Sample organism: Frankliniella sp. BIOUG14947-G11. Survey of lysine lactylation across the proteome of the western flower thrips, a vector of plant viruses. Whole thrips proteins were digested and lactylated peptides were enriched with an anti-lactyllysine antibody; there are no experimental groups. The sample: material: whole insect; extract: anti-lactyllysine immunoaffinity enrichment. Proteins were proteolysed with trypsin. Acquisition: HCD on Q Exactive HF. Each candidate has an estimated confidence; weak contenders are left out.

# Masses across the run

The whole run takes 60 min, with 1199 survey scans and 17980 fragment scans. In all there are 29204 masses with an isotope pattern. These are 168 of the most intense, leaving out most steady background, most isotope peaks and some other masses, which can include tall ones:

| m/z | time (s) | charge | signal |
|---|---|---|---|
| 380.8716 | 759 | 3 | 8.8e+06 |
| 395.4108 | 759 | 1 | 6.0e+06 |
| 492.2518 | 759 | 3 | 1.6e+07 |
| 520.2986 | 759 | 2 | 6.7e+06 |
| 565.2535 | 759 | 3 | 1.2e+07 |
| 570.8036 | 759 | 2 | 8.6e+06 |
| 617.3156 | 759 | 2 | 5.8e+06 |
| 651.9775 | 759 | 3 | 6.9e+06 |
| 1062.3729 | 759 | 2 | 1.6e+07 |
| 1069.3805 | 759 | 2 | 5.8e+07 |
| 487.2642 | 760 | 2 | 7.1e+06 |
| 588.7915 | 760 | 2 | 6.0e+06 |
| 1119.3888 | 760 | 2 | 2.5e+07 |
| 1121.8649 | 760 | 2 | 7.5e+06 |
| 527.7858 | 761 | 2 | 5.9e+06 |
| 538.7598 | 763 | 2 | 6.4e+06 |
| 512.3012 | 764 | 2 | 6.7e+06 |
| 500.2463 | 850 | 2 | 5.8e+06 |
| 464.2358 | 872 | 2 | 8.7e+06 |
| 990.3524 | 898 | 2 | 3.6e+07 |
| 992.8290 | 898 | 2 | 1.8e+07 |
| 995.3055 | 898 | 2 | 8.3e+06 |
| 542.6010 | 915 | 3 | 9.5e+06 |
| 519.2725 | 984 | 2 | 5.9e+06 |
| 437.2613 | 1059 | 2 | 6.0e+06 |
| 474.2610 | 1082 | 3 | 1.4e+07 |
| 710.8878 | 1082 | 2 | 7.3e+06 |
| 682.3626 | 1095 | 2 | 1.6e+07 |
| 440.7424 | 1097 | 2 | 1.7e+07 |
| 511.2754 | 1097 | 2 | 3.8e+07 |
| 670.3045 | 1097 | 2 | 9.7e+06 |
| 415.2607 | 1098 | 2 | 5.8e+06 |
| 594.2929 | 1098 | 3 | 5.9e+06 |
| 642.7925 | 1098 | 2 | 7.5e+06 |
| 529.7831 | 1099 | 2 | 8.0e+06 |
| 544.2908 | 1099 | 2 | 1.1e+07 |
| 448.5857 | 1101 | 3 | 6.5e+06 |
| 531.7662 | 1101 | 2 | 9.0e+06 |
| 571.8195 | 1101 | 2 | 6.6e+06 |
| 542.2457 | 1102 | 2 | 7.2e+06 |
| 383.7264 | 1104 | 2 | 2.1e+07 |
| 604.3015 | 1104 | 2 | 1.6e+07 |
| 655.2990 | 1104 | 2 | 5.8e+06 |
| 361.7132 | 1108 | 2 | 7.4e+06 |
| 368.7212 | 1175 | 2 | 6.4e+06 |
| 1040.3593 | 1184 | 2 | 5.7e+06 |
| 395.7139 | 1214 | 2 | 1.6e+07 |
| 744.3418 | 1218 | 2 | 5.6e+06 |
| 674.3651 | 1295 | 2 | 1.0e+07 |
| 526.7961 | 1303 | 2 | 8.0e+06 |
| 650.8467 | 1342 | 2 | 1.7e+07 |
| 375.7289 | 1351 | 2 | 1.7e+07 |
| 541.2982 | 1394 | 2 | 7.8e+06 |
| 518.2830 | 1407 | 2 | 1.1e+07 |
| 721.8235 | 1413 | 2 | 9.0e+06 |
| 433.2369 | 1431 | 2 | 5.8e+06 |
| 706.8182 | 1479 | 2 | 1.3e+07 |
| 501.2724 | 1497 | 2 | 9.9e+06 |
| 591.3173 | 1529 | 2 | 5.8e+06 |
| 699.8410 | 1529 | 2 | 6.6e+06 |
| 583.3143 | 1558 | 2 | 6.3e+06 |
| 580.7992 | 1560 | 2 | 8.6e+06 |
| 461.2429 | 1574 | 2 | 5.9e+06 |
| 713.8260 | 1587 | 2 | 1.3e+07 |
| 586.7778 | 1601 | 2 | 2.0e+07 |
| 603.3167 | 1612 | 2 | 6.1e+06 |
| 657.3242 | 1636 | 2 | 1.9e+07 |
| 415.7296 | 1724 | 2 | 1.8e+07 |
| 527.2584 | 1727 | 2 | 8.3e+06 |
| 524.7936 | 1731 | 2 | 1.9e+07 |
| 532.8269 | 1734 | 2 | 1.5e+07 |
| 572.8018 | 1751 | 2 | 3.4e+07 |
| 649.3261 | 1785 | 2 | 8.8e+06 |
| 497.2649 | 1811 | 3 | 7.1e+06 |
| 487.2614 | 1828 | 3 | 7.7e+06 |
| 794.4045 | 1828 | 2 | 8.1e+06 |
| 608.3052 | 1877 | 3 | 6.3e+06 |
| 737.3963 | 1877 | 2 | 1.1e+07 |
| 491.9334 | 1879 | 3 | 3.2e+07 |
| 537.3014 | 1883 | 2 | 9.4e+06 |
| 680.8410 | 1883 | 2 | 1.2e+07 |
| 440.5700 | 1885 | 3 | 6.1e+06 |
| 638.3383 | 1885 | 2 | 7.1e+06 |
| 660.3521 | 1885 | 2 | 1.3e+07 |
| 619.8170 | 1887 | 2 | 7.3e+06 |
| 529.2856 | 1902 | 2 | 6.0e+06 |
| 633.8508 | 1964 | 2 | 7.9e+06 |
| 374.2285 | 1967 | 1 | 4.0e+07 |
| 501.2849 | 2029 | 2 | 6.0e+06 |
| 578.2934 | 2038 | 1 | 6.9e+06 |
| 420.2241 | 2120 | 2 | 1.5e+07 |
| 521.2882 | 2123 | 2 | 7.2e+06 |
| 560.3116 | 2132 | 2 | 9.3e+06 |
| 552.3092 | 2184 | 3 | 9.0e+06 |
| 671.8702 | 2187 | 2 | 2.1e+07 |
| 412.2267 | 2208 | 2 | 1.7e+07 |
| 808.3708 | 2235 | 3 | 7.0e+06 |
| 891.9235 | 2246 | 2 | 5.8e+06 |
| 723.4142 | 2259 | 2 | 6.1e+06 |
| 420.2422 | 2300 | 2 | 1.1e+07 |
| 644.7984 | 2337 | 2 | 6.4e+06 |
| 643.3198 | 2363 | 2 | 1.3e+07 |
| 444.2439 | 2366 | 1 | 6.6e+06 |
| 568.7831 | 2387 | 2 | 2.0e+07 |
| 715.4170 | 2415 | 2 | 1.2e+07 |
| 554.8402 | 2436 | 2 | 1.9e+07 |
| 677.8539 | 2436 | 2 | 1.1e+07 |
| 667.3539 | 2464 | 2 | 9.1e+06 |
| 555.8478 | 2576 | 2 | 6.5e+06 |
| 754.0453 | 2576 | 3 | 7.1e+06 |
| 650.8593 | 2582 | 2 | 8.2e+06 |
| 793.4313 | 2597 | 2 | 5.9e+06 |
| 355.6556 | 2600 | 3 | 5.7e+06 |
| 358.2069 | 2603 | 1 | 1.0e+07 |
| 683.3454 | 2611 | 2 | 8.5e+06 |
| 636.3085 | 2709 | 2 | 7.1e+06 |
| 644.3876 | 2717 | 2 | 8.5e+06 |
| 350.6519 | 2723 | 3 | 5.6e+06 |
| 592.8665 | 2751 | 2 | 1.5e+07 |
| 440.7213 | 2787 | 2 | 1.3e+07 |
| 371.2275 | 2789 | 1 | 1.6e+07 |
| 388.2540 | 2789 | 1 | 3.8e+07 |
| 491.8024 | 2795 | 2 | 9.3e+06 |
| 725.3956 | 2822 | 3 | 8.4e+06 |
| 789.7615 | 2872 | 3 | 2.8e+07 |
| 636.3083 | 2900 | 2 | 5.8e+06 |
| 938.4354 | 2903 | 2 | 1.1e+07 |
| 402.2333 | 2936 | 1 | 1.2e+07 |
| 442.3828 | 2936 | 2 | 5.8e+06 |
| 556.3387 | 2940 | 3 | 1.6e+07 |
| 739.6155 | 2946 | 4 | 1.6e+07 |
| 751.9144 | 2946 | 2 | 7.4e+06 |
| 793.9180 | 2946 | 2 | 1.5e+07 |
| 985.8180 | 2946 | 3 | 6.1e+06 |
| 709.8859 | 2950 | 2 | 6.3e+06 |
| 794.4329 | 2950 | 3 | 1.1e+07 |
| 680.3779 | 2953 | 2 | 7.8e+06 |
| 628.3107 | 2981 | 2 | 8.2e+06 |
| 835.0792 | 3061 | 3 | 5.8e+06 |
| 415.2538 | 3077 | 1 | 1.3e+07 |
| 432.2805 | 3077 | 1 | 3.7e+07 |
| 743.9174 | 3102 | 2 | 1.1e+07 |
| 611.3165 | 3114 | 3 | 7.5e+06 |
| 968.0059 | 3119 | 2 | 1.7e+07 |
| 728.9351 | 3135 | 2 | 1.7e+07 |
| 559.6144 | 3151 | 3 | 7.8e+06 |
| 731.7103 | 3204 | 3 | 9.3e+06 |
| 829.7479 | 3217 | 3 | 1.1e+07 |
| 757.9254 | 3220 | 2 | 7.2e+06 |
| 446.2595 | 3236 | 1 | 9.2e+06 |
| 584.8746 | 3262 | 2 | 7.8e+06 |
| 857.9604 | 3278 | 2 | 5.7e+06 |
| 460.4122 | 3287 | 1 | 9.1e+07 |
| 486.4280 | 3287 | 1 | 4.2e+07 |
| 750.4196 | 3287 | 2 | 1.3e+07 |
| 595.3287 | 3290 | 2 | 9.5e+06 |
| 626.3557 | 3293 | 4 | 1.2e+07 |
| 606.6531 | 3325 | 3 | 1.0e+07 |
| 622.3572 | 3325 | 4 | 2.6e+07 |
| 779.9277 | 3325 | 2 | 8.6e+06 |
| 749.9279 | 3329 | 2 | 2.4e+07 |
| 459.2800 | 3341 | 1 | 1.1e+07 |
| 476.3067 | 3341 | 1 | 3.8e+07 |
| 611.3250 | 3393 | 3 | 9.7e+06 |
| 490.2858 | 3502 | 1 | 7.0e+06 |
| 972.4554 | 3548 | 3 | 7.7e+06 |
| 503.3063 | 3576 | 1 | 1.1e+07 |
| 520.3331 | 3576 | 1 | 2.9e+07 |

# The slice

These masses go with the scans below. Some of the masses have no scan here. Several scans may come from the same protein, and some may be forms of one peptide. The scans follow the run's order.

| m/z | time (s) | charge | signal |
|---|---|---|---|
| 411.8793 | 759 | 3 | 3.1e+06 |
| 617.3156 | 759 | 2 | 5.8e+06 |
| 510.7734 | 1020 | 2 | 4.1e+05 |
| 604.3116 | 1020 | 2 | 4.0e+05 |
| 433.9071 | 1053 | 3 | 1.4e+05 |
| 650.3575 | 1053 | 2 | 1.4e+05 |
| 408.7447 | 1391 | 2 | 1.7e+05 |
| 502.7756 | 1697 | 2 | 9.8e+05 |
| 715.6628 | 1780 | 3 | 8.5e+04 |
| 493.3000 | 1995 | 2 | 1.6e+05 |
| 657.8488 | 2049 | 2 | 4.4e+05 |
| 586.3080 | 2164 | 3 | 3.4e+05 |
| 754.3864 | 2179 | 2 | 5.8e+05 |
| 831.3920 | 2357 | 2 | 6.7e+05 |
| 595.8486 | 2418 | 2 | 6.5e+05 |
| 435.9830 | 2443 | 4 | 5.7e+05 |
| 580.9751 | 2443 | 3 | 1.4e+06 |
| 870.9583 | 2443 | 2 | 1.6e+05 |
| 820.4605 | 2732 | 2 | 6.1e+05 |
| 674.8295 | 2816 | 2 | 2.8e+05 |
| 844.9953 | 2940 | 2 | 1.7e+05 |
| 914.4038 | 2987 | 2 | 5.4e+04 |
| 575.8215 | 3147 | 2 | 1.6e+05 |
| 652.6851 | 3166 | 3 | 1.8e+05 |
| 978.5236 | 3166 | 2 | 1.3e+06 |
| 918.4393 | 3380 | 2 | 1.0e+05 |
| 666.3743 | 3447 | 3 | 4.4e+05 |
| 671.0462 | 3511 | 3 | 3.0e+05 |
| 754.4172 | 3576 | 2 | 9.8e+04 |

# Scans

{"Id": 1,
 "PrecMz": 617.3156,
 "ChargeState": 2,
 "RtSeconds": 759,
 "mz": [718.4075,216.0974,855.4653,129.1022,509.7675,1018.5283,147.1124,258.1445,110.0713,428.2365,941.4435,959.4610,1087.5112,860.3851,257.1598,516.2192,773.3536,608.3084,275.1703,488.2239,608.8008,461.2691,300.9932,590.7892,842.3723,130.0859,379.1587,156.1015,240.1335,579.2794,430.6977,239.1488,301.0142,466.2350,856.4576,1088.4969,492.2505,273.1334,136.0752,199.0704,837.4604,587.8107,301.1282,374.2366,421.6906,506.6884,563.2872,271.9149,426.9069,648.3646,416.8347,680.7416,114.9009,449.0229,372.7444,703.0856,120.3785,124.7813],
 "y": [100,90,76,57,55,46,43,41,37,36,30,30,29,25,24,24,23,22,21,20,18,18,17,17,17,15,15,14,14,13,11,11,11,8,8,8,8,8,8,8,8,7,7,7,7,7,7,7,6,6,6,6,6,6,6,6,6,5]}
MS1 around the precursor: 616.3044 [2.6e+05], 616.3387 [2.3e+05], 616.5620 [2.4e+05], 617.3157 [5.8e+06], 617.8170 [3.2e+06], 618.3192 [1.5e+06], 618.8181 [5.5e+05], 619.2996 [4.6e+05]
Assignments: 147.11 = y1; 275.17 = y2; 374.24 = y3; 461.27 = y4; 718.41 = y6; 855.47 = y7; 428.24 = y7(2+); 1018.53 = y8; 509.77 = y8(2+); 216.10 = b2; 379.16 = b3; 516.22 = b4; 773.35 = b6; 860.39 = b7; 430.70 = b7(2+); 959.46 = b8; 1087.51 = b9; 129.10 = y1-18; 130.09 = y1-17; 257.16 = y2-18; 258.14 = y2-17; 837.46 = y7-18; 199.07 = b2-17; 842.37 = b7-18; 421.69 = b7-18(2+); 941.44 = b8-18; 488.22 = a4; 608.31 = p-18(2+); 608.80 = p-17(2+); 273.13 = internal YH-28; 301.13 = internal YH; 110.07 = immonium H; 136.08 = immonium Y
Suggested sequence: SQYHGK[+72.0211]SVQK - strong
Source protein: Enolase (LOC113211604, A0A482JR79, Frankliniella occidentalis)

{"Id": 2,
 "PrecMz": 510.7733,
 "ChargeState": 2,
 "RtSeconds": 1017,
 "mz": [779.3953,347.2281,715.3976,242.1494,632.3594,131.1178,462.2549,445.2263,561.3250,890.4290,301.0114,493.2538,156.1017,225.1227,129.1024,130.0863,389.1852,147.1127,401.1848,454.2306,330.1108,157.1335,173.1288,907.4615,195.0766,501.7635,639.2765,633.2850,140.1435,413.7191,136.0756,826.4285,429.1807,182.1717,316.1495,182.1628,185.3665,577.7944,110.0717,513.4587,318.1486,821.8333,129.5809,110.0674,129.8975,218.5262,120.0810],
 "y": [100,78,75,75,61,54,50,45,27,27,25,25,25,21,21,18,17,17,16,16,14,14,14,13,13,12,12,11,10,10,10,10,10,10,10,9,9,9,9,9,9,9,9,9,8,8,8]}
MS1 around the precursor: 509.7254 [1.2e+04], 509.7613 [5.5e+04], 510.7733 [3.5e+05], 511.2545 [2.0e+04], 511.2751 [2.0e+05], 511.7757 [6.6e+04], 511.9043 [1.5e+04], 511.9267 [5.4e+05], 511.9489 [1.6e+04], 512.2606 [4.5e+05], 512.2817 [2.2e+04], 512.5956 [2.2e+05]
Assignments: 147.11 = y1; 347.23 = y2; 462.25 = y3; 561.33 = y4; 632.36 = y5; 779.40 = y6; 907.46 = y7; 454.23 = y7(2+); 242.15 = b2; 389.19 = b3; 129.10 = y1-18; 130.09 = y1-17; 445.23 = y3-17; 715.40 = y6-64; 890.43 = y7-17; 225.12 = b2-17; 501.76 = p-18(2+); 316.15 = internal DK[+72.0211]; 318.15 = internal M[+15.9949]AV
Suggested sequence: IQM[+15.9949]AVDK[+72.0211]K - strong
Source protein: Enolase (LOC113211604, A0A482JR79, Frankliniella occidentalis)

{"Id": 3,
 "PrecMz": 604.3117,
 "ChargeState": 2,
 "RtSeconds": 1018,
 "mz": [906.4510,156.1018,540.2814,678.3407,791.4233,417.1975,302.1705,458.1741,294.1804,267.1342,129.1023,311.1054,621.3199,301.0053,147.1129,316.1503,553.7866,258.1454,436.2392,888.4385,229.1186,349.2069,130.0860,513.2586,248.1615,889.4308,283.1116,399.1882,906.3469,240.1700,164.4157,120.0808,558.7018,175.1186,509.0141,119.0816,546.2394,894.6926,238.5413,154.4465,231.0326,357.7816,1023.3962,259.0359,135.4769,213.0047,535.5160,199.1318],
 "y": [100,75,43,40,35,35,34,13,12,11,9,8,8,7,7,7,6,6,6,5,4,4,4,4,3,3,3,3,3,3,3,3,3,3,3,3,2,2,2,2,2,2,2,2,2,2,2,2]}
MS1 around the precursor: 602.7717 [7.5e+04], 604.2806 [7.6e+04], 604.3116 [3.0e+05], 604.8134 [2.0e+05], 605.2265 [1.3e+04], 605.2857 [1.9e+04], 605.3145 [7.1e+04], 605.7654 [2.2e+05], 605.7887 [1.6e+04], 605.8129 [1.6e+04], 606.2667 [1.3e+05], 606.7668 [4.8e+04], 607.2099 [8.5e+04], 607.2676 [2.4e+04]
Assignments: 147.11 = y1; 248.16 = y2; 349.21 = y3; 436.24 = y4; 621.32 = y6; 678.34 = y7; 791.42 = y8; 906.45 = y9; 553.79 = y10(2+); 302.17 = b2; 417.20 = b3; 129.10 = y1-18; 130.09 = y1-17; 888.44 = y9-18; 889.43 = y9-17; 399.19 = b3-18; 513.26 = b4-17; 229.12 = internal DL; 316.15 = internal K[+72.0211]D
Suggested sequence: TK[+72.0211]DLGGQSTTK - strong
Source protein: Isocitrate dehydrogenase [NAD] subunit, mitochondrial (LOC113203485, A0A6J1S5F6, Frankliniella occidentalis)

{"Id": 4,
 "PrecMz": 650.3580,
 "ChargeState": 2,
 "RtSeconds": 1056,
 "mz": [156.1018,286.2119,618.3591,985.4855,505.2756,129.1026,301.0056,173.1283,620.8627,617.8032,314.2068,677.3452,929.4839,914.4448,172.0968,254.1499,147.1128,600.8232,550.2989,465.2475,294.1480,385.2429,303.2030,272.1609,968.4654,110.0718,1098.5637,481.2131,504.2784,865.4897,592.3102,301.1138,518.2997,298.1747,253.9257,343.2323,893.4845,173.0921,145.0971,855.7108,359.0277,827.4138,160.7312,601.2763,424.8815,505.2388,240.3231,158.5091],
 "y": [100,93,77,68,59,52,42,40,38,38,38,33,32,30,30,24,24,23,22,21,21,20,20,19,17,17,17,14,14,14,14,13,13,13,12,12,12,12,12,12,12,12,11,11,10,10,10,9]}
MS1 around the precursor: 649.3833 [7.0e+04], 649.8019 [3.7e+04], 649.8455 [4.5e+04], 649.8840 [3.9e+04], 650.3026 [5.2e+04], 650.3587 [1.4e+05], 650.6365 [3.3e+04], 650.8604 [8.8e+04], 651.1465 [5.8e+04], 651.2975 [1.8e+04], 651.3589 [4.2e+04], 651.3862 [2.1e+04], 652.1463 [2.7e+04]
Assignments: 147.11 = y1; 294.15 = y2; 592.31 = y5; 929.48 = y7; 465.25 = y7(2+); 550.30 = y9(2+); 600.82 = y10(2+); 272.16 = b3; 893.48 = b8; 129.10 = y1-18; 343.23 = y3-64; 518.30 = y9-64(2+); 254.15 = b3-18; 173.13 = a2; 865.49 = a8; 618.36 = p-64(2+); 110.07 = immonium H
Suggested sequence: VTAVHK[+72.0211]ANIM[+15.9949]K - strong
Source protein: Isocitrate dehydrogenase [NAD] subunit, mitochondrial (LOC113203485, A0A6J1S5F6, Frankliniella occidentalis)

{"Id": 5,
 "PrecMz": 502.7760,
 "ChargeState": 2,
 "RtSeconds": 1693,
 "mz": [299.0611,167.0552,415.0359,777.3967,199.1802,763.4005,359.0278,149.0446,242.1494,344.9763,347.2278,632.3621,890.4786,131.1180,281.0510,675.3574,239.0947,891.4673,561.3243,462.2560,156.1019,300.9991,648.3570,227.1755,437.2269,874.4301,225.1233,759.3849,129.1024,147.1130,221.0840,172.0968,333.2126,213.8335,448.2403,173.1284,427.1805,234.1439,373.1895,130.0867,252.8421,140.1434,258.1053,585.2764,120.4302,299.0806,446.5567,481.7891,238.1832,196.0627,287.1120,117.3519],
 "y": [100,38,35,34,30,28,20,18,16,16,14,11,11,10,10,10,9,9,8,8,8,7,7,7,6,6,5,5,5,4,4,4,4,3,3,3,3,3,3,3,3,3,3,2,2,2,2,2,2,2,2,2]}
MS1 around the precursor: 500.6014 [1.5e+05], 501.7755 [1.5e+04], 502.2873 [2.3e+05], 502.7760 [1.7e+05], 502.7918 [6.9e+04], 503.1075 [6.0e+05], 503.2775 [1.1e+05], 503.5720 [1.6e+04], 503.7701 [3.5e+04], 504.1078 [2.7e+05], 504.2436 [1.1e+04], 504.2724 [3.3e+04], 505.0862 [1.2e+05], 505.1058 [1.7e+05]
Compared with scan 2, the neutral mass is about 15.99 Da lighter. Shared peaks include that scan's b2, y1, y2, y3, y4 and y5. Shifted by that mass: scan 2's b3 to 373.19, y6 to 763.40, y7 to 891.47.
Assignments: 147.11 = y1; 347.23 = y2; 462.26 = y3; 561.32 = y4; 632.36 = y5; 763.40 = y6; 891.47 = y7; 242.15 = b2; 373.19 = b3; 129.10 = y1-18; 130.09 = y1-17; 874.43 = y7-17; 437.23 = y7-18(2+); 225.12 = b2-17
Suggested sequence: IQMAVDK[+72.0211]K - strong
Source protein: Enolase (LOC113211604, A0A482JR79, Frankliniella occidentalis)

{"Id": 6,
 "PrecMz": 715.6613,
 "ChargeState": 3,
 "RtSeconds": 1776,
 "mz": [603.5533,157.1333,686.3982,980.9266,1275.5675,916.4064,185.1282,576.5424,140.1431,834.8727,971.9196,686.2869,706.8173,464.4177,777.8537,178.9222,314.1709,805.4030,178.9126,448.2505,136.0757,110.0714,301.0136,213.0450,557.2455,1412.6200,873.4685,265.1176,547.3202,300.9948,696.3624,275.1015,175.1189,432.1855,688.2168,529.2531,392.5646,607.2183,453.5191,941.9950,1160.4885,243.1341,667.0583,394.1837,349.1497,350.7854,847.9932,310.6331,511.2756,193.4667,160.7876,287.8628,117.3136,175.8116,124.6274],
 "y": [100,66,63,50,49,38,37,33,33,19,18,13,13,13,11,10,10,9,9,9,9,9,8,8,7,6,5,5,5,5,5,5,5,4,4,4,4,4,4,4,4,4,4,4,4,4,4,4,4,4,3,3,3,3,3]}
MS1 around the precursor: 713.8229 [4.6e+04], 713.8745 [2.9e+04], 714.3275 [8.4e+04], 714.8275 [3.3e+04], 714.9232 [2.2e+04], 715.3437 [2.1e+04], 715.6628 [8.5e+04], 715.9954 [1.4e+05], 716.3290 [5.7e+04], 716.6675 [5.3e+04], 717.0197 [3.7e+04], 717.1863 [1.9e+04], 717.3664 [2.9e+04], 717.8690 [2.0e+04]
Assignments: 175.12 = y1; 547.32 = y4; 805.40 = y6; 1275.57 = y10; 1412.62 = y11; 706.82 = y11(2+); 777.85 = y13(2+); 834.87 = y14(2+); 916.41 = y15(2+); 980.93 = y16(2+); 185.13 = b2; 314.17 = b3; 971.92 = y16-18(2+); 157.13 = a2; 243.13 = internal LE; 349.15 = internal YNA; 394.18 = internal NAAH; 110.07 = immonium H; 136.08 = immonium Y
Suggested sequence: ALEYNAAHPEEDEEATK[+72.0211]R - weak
Source protein: Larval cuticle protein 65Ag1-like (LOC113204966, A0A6J1SA63, Frankliniella occidentalis), if the peptide is right

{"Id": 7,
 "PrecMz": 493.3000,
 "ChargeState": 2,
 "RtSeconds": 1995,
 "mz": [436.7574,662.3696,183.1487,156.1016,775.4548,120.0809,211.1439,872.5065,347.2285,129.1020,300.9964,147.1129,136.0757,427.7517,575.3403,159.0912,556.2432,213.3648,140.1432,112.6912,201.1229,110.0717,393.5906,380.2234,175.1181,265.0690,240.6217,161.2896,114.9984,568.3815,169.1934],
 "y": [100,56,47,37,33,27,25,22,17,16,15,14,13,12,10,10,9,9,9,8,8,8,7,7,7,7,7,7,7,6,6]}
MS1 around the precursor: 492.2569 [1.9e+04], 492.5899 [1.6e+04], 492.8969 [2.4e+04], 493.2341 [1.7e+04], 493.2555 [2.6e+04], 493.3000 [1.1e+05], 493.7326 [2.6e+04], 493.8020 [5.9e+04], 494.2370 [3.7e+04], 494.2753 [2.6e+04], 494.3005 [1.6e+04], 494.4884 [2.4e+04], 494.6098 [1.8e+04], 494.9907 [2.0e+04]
Assignments: 147.11 = y1; 347.23 = y2; 575.34 = y4; 662.37 = y5; 775.45 = y6; 872.51 = y7; 436.76 = y7(2+); 211.14 = b2; 129.10 = y1-18; 427.75 = y7-18(2+); 183.15 = a2; 201.12 = internal LS
Suggested sequence: IPLSVEK[+72.0211]K - strong
Source protein: Acetyl-CoA carboxylase isoform X1 (LOC113213728, A0A6J1T6Z1, Frankliniella occidentalis)

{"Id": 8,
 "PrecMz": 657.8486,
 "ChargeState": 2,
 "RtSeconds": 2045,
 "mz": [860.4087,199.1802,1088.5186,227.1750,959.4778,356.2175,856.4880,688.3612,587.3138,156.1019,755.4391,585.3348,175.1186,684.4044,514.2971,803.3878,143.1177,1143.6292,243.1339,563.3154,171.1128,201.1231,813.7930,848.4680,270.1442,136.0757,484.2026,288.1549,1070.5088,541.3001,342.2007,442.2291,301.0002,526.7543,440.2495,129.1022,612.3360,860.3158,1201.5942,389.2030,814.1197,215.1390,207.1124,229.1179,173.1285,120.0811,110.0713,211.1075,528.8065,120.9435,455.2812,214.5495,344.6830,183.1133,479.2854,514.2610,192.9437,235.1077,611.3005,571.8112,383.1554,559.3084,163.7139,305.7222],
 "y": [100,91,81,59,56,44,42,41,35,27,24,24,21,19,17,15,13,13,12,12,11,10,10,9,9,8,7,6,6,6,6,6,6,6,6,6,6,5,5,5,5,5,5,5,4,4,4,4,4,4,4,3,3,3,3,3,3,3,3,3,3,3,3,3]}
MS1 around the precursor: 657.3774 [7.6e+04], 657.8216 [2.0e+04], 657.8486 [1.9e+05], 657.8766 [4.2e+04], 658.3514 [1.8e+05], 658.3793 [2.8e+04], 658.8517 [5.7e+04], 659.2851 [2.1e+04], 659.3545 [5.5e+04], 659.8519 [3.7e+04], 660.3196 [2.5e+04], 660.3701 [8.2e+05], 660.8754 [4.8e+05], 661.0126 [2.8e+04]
Assignments: 175.12 = y1; 587.31 = y4; 688.36 = y5; 344.68 = y5(2+); 803.39 = y6; 860.41 = y7; 959.48 = y8; 1088.52 = y9; 1201.59 = y10; 227.18 = b2; 356.22 = b3; 455.28 = b4; 1070.51 = y9-18; 199.18 = a2; 201.12 = internal EV-28; 211.11 = internal EV-18; 215.14 = internal IE-28; 229.12 = internal EV; 243.13 = internal IE; 342.20 = internal IEV
Suggested sequence: IIEVGDTPK[+72.0211]DR - strong
Source protein: Protein transport protein Sec61 subunit alpha (LOC113208908, A0A6J1SMG9, Frankliniella occidentalis)

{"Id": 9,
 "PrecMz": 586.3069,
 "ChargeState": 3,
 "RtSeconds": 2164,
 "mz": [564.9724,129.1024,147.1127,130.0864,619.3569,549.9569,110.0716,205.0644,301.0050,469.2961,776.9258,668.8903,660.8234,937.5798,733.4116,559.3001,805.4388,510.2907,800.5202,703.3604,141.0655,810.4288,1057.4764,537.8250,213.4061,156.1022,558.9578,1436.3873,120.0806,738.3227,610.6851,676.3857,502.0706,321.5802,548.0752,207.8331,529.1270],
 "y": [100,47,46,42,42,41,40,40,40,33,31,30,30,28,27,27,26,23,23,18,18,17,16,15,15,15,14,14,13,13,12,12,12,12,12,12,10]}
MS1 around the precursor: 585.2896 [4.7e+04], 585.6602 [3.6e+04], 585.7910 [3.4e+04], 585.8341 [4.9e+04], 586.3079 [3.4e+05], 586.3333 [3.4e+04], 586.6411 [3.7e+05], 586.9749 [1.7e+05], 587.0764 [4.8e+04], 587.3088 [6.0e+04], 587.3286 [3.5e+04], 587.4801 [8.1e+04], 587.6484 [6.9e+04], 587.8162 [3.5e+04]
Assignments: 147.11 = y1; 800.52 = y6; 937.58 = y7; 469.30 = y7(2+); 537.83 = y8(2+); 619.36 = y9(2+); 668.89 = y10(2+); 733.41 = y11(2+); 776.93 = y12(2+); 805.44 = y13(2+); 205.06 = b2; 129.10 = y1-18; 130.09 = y1-17; 141.07 = b2-64; 564.97 = p-64(3+); 110.07 = immonium H
Suggested sequence: M[+15.9949]GSEVYHHLK[+72.0211]NIIK - moderate
Source protein: Enolase (LOC113211604, A0A482JR79, Frankliniella occidentalis), if the peptide is right

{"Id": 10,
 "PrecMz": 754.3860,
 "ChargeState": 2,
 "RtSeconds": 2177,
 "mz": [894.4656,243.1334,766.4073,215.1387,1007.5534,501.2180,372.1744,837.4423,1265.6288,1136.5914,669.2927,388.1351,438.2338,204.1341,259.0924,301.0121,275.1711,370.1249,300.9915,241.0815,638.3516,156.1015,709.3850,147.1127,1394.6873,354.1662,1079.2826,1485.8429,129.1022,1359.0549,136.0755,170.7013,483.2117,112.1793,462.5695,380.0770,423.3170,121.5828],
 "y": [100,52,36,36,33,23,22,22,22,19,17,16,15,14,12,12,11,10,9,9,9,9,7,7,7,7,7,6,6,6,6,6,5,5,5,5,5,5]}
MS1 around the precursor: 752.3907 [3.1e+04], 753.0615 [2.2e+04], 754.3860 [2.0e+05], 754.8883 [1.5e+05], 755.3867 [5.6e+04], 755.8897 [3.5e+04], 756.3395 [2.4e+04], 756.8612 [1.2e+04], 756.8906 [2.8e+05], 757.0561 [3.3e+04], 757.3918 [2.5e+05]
Assignments: 147.11 = y1; 204.13 = y2; 275.17 = y3; 438.23 = y4; 638.35 = y5; 709.39 = y6; 766.41 = y7; 837.44 = y8; 894.47 = y9; 1007.55 = y10; 1136.59 = y11; 1265.63 = y12; 1394.69 = y13; 243.13 = b2; 372.17 = b3; 501.22 = b4; 129.10 = y1-18; 354.17 = b3-18; 483.21 = b4-18; 215.14 = a2; 241.08 = internal EE-18; 259.09 = internal EE; 370.12 = internal EEE-18; 388.14 = internal EEE; 136.08 = immonium Y
Suggested sequence: IEEELGAGAK[+72.0211]YAGK - strong
Source protein: Enolase (LOC113211604, A0A482JR79, Frankliniella occidentalis)

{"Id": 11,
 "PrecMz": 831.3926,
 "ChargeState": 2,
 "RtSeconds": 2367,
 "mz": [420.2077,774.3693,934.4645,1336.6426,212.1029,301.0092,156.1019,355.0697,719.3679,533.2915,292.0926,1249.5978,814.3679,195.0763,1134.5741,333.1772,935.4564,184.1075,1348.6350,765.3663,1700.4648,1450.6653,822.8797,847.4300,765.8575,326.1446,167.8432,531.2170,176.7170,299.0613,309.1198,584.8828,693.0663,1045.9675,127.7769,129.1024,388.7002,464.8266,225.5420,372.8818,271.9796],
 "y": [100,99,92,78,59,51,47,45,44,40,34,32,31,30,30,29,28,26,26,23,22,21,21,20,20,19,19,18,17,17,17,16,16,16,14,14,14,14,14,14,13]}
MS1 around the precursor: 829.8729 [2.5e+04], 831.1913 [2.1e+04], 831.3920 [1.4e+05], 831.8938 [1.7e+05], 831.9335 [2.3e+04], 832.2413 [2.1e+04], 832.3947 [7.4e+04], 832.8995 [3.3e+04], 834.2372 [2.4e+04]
Assignments: 333.18 = y3; 420.21 = y4; 533.29 = y5; 719.37 = y6; 847.43 = y7; 934.46 = y8; 1134.57 = y9; 1249.60 = y10; 1336.64 = y11; 1450.67 = y12; 774.37 = y13(2+); 212.10 = b2; 326.14 = b3; 129.10 = y1-18; 765.37 = y13-18(2+); 765.86 = y13-17(2+); 195.08 = b2-17; 309.12 = b3-17; 184.11 = a2; 822.88 = p-17(2+)
Suggested sequence: NPNSDK[+72.0211]SQWLSGEK - strong
Source protein: Enolase (LOC113211604, A0A482JR79, Frankliniella occidentalis)

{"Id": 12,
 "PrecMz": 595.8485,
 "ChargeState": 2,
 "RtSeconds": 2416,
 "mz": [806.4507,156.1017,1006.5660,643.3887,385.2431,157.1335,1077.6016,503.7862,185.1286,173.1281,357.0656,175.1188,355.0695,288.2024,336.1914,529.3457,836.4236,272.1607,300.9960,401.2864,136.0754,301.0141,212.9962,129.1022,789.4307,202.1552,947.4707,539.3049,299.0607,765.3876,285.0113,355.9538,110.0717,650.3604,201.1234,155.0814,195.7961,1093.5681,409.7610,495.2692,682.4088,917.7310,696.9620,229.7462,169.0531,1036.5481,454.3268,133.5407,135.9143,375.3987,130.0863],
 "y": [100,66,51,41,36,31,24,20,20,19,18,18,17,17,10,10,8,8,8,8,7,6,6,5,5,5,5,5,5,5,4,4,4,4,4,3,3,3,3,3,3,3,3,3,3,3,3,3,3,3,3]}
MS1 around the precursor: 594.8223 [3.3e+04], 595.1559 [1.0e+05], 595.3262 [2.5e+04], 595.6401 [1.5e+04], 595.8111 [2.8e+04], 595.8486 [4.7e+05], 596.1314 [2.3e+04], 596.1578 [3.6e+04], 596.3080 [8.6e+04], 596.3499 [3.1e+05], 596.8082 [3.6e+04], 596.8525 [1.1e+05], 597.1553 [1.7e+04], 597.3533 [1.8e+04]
Assignments: 175.12 = y1; 288.20 = y2; 401.29 = y3; 529.35 = y4; 643.39 = y5; 806.45 = y6; 1006.57 = y7; 503.79 = y7(2+); 1077.60 = y8; 539.30 = y8(2+); 185.13 = b2; 385.24 = b3; 789.43 = y6-17; 495.27 = y7-17(2+); 157.13 = a2; 272.16 = internal AK[+72.0211]; 136.08 = immonium Y
Suggested sequence: LAK[+72.0211]YNQILR - strong
Source protein: Enolase (LOC113211604, A0A482JR79, Frankliniella occidentalis)

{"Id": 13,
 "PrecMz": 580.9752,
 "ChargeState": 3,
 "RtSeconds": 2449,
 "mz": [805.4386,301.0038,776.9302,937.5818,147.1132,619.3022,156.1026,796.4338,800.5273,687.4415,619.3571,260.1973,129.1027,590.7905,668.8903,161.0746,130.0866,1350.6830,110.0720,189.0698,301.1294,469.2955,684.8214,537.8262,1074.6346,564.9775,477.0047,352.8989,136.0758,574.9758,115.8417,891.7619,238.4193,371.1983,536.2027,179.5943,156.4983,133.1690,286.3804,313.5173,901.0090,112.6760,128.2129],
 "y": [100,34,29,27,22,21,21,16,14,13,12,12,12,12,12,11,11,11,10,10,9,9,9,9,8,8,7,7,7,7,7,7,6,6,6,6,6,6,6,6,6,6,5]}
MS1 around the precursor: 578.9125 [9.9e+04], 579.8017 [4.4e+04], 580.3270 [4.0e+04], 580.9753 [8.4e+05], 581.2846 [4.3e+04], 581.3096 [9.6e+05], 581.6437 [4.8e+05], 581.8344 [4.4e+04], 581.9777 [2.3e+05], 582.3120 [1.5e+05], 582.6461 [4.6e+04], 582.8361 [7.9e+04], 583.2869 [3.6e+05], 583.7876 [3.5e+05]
Assignments: 147.11 = y1; 260.20 = y2; 687.44 = y5; 800.53 = y6; 937.58 = y7; 469.30 = y7(2+); 1074.63 = y8; 537.83 = y8(2+); 619.36 = y9(2+); 668.89 = y10(2+); 776.93 = y12(2+); 805.44 = y13(2+); 189.07 = b2; 684.82 = b11(2+); 129.10 = y1-18; 130.09 = y1-17; 796.43 = y13-18(2+); 161.07 = a2; 574.98 = p-18(3+); 301.13 = internal YH; 110.07 = immonium H; 136.08 = immonium Y
Suggested sequence: MGSEVYHHLK[+72.0211]NIIK - strong
Source protein: Enolase (LOC113211604, A0A482JR79, Frankliniella occidentalis)

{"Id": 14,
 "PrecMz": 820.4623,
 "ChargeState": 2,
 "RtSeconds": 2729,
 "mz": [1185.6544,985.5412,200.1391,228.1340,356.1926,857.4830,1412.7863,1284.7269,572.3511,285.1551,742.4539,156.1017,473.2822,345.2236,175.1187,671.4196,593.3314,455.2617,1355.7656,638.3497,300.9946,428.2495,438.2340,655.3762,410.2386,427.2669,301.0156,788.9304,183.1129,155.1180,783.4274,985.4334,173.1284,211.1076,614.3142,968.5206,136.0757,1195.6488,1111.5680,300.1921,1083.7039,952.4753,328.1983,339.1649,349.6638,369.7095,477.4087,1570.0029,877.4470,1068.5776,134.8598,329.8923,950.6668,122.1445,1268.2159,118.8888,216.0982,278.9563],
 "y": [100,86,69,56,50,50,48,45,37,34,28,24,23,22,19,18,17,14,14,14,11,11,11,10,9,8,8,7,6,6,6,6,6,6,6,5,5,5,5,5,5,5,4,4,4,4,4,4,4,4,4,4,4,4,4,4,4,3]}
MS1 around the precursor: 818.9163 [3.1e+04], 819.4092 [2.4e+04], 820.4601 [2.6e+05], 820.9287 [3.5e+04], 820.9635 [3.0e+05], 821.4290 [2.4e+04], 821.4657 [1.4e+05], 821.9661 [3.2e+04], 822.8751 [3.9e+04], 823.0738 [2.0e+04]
Assignments: 175.12 = y1; 345.22 = y3; 473.28 = y4; 572.35 = y5; 671.42 = y6; 742.45 = y7; 857.48 = y8; 985.54 = y9; 1185.65 = y10; 593.33 = y10(2+); 1284.73 = y11; 1355.77 = y12; 1412.79 = y13; 228.13 = b2; 285.16 = b3; 356.19 = b4; 455.26 = b5; 655.38 = b6; 783.43 = b7; 328.20 = y3-17; 968.52 = y9-17; 211.11 = b2-17; 339.16 = b4-17; 438.23 = b5-17; 638.35 = b6-17; 952.48 = b9-17; 200.14 = a2; 427.27 = a5; 300.19 = internal VK[+72.0211]; 428.25 = internal VK[+72.0211]Q
Suggested sequence: NIGAVK[+72.0211]QDAVVQGIR - strong
Source protein: Acetyl-CoA carboxylase isoform X1 (LOC113213728, A0A6J1T6Z1, Frankliniella occidentalis)

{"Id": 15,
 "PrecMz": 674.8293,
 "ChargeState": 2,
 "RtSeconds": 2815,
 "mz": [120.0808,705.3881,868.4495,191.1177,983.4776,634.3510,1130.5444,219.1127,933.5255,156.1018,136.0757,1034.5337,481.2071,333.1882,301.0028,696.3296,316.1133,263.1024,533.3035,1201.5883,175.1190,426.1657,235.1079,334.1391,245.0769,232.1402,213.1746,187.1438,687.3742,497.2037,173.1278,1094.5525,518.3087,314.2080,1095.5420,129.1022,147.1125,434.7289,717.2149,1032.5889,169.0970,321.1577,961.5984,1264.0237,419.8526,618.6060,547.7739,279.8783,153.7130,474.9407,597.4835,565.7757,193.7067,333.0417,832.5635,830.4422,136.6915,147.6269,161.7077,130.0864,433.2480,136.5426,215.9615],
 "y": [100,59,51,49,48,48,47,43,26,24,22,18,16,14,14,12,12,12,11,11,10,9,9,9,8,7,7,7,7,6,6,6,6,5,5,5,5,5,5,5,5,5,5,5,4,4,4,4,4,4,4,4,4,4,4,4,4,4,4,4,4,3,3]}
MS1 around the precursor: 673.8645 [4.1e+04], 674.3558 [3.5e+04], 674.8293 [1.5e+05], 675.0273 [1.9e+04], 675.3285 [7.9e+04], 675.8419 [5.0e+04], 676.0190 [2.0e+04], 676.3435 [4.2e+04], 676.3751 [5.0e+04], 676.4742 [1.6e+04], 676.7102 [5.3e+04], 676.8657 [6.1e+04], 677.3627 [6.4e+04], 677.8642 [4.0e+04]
Assignments: 175.12 = y1; 232.14 = y2; 333.19 = y3; 533.30 = y4; 634.35 = y5; 705.39 = y6; 868.45 = y7; 434.73 = y7(2+); 983.48 = y8; 1130.54 = y9; 565.78 = y9(2+); 1201.59 = y10; 219.11 = b2; 481.21 = b4; 687.37 = y6-18; 191.12 = a2; 235.11 = internal YA; 263.10 = internal FD; 334.14 = internal AFD; 426.17 = internal FDY; 497.20 = internal AFDY; 120.08 = immonium F; 136.08 = immonium Y
Suggested sequence: FAFDYATK[+72.0211]TGR - strong
Source protein: Isocitrate dehydrogenase [NAD] subunit, mitochondrial (LOC113203485, A0A6J1S5F6, Frankliniella occidentalis)

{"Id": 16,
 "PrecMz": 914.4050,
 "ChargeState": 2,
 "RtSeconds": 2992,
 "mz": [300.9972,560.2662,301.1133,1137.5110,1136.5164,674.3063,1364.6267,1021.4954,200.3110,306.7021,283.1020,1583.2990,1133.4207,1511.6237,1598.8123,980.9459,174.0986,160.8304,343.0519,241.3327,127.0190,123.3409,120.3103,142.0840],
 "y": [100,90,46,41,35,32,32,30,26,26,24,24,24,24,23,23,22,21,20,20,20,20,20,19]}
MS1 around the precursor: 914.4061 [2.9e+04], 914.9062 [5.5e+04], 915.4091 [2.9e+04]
Assignments: 560.27 = y5; 674.31 = y6; 1021.50 = y8; 1136.52 = y9; 1364.63 = y11; 301.11 = b3; 283.10 = b3-18; 1137.51 = y9+i
Suggested sequence: DGQYDLDFK[+72.0211]NPNSDK - weak
Source protein: Enolase (LOC113211604, A0A482JR79, Frankliniella occidentalis), if the peptide is right

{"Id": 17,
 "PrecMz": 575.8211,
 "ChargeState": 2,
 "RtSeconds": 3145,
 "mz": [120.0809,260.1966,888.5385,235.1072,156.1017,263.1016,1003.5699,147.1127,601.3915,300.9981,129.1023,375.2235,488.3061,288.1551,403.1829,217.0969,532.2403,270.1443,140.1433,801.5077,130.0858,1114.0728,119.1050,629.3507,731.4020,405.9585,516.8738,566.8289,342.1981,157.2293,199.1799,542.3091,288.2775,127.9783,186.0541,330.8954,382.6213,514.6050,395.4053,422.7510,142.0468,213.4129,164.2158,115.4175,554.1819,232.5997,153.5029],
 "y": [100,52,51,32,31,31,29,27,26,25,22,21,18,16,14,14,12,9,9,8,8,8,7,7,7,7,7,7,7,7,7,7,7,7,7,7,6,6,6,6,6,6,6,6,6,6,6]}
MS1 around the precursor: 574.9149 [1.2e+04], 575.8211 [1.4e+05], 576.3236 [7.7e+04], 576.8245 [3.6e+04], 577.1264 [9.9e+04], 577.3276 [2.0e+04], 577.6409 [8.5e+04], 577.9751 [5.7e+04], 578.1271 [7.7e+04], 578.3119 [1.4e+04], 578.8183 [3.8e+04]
Assignments: 147.11 = y1; 260.20 = y2; 375.22 = y3; 488.31 = y4; 601.39 = y5; 801.51 = y6; 888.54 = y7; 1003.57 = y8; 263.10 = b2; 129.10 = y1-18; 130.09 = y1-17; 532.24 = b4-18; 235.11 = a2; 270.14 = internal SK[+72.0211]-18; 288.16 = internal SK[+72.0211]; 403.18 = internal DSK[+72.0211]; 120.08 = immonium F
Suggested sequence: FDSK[+72.0211]ILDIK - strong
Source protein: Mitochondrial import inner membrane translocase subunit TIM44 (LOC113216786, A0A6J1TFY5, Frankliniella occidentalis)

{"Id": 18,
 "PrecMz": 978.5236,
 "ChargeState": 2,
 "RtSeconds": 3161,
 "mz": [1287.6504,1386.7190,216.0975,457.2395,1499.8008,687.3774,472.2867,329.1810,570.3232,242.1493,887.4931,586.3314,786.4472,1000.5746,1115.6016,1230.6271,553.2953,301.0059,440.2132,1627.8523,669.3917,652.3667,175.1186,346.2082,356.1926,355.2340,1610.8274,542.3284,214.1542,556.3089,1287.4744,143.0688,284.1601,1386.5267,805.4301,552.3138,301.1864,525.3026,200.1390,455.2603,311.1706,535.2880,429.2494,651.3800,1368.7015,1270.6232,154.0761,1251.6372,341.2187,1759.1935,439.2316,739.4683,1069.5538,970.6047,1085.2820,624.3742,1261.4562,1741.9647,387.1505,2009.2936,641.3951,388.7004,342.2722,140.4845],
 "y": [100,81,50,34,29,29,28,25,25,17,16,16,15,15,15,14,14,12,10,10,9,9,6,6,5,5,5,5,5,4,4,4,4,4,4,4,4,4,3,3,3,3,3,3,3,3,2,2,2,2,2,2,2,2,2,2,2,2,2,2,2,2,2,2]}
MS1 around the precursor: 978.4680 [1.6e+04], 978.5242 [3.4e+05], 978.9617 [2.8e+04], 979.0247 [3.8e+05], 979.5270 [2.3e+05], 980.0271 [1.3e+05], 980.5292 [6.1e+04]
Assignments: 175.12 = y1; 472.29 = y3; 586.33 = y4; 687.38 = y5; 786.45 = y6; 887.49 = y7; 1000.57 = y8; 1115.60 = y9; 1230.63 = y10; 1287.65 = y11; 1386.72 = y12; 1499.80 = y13; 1627.85 = y14; 216.10 = b2; 329.18 = b3; 457.24 = b4; 570.32 = b5; 669.39 = b6; 1069.55 = b10; 455.26 = y3-17; 1270.62 = y11-17; 1368.70 = y12-18; 1610.83 = y14-17; 805.43 = y14-18(2+); 311.17 = b3-18; 439.23 = b4-18; 440.21 = b4-17; 552.31 = b5-18; 553.30 = b5-17; 651.38 = b6-18; 652.37 = b6-17; 301.19 = a3; 542.33 = a5; 641.40 = a6; 214.15 = internal IQ-28; 242.15 = internal IQ; 341.22 = internal QIV; 355.23 = internal IQI; 356.19 = internal NIQ; 387.15 = internal VGDD
Suggested sequence: TNIQIVGDDLTVTNPK[+72.0211]R - strong
Source protein: Enolase (LOC113211604, A0A482JR79, Frankliniella occidentalis)

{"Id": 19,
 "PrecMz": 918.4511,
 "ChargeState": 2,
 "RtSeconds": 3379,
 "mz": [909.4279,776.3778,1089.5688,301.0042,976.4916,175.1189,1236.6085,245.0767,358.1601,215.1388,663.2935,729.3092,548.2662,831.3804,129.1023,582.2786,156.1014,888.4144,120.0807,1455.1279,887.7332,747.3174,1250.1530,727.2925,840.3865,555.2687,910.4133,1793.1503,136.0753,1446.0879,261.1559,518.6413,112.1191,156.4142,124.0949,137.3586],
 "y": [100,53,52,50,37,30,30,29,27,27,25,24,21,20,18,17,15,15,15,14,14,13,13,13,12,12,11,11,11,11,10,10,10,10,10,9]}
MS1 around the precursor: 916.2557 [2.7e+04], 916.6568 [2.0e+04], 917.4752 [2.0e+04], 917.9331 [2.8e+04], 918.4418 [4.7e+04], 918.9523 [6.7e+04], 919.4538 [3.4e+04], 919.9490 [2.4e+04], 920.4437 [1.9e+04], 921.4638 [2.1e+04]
Assignments: 261.16 = y2; 548.27 = y5; 663.29 = y6; 776.38 = y7; 976.49 = y8; 1089.57 = y9; 1236.61 = y10; 358.16 = b3; 747.32 = b6; 129.10 = y1-18; 582.28 = b5-18; 729.31 = b6-18; 215.14 = a2; 245.08 = internal DE
Suggested sequence: EIDELM[+15.9949]LK[+72.0211]LDGTENK - strong
Source protein: Enolase (LOC113211604, A0A482JR79, Frankliniella occidentalis)

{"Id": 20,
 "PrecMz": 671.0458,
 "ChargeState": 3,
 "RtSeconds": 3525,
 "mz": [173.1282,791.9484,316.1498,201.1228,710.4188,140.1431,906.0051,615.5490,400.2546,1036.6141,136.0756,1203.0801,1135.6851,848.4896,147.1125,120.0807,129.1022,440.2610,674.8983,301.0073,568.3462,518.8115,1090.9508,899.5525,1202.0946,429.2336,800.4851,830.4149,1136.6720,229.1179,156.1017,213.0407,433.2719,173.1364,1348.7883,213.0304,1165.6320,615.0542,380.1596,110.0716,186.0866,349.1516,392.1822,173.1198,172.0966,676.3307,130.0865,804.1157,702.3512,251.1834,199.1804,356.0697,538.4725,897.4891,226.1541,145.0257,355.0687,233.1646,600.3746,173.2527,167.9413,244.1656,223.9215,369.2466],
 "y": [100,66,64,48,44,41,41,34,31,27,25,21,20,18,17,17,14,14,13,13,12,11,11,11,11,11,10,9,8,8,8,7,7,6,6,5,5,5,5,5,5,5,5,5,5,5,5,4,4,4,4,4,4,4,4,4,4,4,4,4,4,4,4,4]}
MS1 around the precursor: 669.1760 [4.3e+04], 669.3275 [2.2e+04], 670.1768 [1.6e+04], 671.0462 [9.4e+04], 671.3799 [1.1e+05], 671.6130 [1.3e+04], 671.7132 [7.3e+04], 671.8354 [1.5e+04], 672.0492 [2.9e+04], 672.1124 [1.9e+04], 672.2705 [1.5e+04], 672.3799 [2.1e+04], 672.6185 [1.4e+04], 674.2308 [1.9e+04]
Assignments: 147.11 = y1; 400.25 = y4; 600.37 = y6; 800.49 = y7; 899.55 = y8; 1036.61 = y9; 518.81 = y9(2+); 1135.69 = y10; 568.35 = y10(2+); 1348.79 = y12; 674.90 = y12(2+); 710.42 = y13(2+); 791.95 = y14(2+); 848.49 = y15(2+); 906.01 = y16(2+); 201.12 = b2; 316.15 = b3; 429.23 = b4; 129.10 = y1-18; 130.09 = y1-17; 897.49 = y16-17(2+); 173.13 = a2; 186.09 = internal AN; 229.12 = internal LD; 349.15 = internal YAN; 392.18 = internal DLY; 110.07 = immonium H; 136.08 = immonium Y
Suggested sequence: SLDLYANVVHVK[+72.0211]SLPGVK - strong
Source protein: Isocitrate dehydrogenase [NAD] subunit, mitochondrial (LOC113203485, A0A6J1S5F6, Frankliniella occidentalis)

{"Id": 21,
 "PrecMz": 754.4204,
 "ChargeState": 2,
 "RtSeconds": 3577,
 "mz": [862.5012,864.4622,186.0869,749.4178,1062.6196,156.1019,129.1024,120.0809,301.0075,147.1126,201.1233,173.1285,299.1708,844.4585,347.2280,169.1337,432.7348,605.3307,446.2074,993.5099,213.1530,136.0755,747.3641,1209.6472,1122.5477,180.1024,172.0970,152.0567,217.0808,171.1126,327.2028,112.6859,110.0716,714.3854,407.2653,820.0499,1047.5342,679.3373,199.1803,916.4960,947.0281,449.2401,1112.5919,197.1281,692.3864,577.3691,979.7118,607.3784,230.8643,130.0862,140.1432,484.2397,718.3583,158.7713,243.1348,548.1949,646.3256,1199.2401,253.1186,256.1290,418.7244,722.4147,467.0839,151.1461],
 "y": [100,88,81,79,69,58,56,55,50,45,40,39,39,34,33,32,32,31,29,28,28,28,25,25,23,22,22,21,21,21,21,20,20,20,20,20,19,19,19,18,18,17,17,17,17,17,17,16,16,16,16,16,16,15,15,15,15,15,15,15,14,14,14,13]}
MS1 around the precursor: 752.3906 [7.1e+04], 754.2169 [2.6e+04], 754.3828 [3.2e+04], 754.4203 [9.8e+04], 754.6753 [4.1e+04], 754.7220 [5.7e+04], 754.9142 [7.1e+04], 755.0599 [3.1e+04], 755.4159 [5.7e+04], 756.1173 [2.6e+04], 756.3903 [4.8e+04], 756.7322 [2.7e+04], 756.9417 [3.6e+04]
Assignments: 147.11 = y1; 407.27 = y3; 577.37 = y5; 749.42 = y7; 862.50 = y8; 1062.62 = y9; 1209.65 = y10; 605.33 = y10(2+); 186.09 = b2; 299.17 = b3; 446.21 = b4; 646.33 = b5; 129.10 = y1-18; 130.09 = y1-17; 722.41 = p-64(2+); 120.08 = immonium F
Suggested sequence: ANIM[+15.9949]K[+72.0211]LGDGLFLK - strong
Source protein: Isocitrate dehydrogenase [NAD] subunit, mitochondrial (LOC113203485, A0A6J1S5F6, Frankliniella occidentalis)

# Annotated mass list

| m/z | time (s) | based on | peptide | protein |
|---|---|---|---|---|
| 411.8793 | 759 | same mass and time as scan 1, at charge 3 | SQYHGK[+72.0211]SVQK | Enolase (A0A482JR79) |
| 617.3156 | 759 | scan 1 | SQYHGK[+72.0211]SVQK | Enolase (A0A482JR79) |
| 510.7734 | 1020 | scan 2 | IQM[+15.9949]AVDK[+72.0211]K | Enolase (A0A482JR79) |
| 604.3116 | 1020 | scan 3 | TK[+72.0211]DLGGQSTTK | Isocitrate dehydrogenase [NAD] subunit, mitochondrial (A0A6J1S5F6) |
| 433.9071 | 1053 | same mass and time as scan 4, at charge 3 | VTAVHK[+72.0211]ANIM[+15.9949]K | Isocitrate dehydrogenase [NAD] subunit, mitochondrial (A0A6J1S5F6) |
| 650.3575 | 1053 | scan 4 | VTAVHK[+72.0211]ANIM[+15.9949]K | Isocitrate dehydrogenase [NAD] subunit, mitochondrial (A0A6J1S5F6) |
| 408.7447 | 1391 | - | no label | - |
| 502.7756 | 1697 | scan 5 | IQMAVDK[+72.0211]K | Enolase (A0A482JR79) |
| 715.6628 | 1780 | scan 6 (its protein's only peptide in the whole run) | ALEYNAAHPEEDEEATK[+72.0211]R (only a guess) | Larval cuticle protein 65Ag1-like (A0A6J1SA63), if the peptide is right (rests on one peptide) |
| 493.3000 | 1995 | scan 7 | IPLSVEK[+72.0211]K | Acetyl-CoA carboxylase isoform X1 (A0A6J1T6Z1) |
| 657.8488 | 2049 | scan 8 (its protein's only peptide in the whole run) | IIEVGDTPK[+72.0211]DR | Protein transport protein Sec61 subunit alpha (A0A6J1SMG9) (rests on one peptide) |
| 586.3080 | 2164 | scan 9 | M[+15.9949]GSEVYHHLK[+72.0211]NIIK (uncertain) | Enolase (A0A482JR79), if the peptide is right |
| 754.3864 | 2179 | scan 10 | IEEELGAGAK[+72.0211]YAGK | Enolase (A0A482JR79) |
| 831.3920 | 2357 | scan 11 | NPNSDK[+72.0211]SQWLSGEK | Enolase (A0A482JR79) |
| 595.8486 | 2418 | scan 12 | LAK[+72.0211]YNQILR | Enolase (A0A482JR79) |
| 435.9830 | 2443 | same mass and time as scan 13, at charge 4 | MGSEVYHHLK[+72.0211]NIIK | Enolase (A0A482JR79) |
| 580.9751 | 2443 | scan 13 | MGSEVYHHLK[+72.0211]NIIK | Enolase (A0A482JR79) |
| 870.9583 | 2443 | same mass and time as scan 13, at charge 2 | MGSEVYHHLK[+72.0211]NIIK | Enolase (A0A482JR79) |
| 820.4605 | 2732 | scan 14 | NIGAVK[+72.0211]QDAVVQGIR | Acetyl-CoA carboxylase isoform X1 (A0A6J1T6Z1) |
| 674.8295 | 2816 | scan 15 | FAFDYATK[+72.0211]TGR | Isocitrate dehydrogenase [NAD] subunit, mitochondrial (A0A6J1S5F6) |
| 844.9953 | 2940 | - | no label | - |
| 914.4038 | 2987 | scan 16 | DGQYDLDFK[+72.0211]NPNSDK (only a guess) | Enolase (A0A482JR79), if the peptide is right |
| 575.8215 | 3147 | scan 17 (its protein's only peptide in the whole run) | FDSK[+72.0211]ILDIK | Mitochondrial import inner membrane translocase subunit TIM44 (A0A6J1TFY5) (rests on one peptide) |
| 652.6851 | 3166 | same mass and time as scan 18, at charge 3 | TNIQIVGDDLTVTNPK[+72.0211]R | Enolase (A0A482JR79) |
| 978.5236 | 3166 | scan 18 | TNIQIVGDDLTVTNPK[+72.0211]R | Enolase (A0A482JR79) |
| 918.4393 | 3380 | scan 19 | EIDELM[+15.9949]LK[+72.0211]LDGTENK | Enolase (A0A482JR79) |
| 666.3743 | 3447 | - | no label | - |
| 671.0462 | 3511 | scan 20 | SLDLYANVVHVK[+72.0211]SLPGVK | Isocitrate dehydrogenase [NAD] subunit, mitochondrial (A0A6J1S5F6) |
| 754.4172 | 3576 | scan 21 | ANIM[+15.9949]K[+72.0211]LGDGLFLK | Isocitrate dehydrogenase [NAD] subunit, mitochondrial (A0A6J1S5F6) |

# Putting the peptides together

- Scans 1, 2, 5, 10, 11, 12, 13, 18 and 19: 8 peptides of Enolase (LOC113211604, A0A482JR79, Frankliniella occidentalis). These scans cover residues 55-64, 89-103, 184-197, 263-276, 312-336 and 405-427 of its 433 residues. Scans 9 and 16 may belong here too.
- Scans 3, 4, 15, 20 and 21: 5 peptides of Isocitrate dehydrogenase [NAD] subunit, mitochondrial (LOC113203485, A0A6J1S5F6, Frankliniella occidentalis). These scans cover residues 136-153, 201-211, 214-232 and 361-371 of its 382 residues.
- Scans 7 and 14: 2 peptides of Acetyl-CoA carboxylase isoform X1 (LOC113213728, A0A6J1T6Z1, Frankliniella occidentalis). These scans cover residues 893-900 and 2257-2271 of its 2313 residues.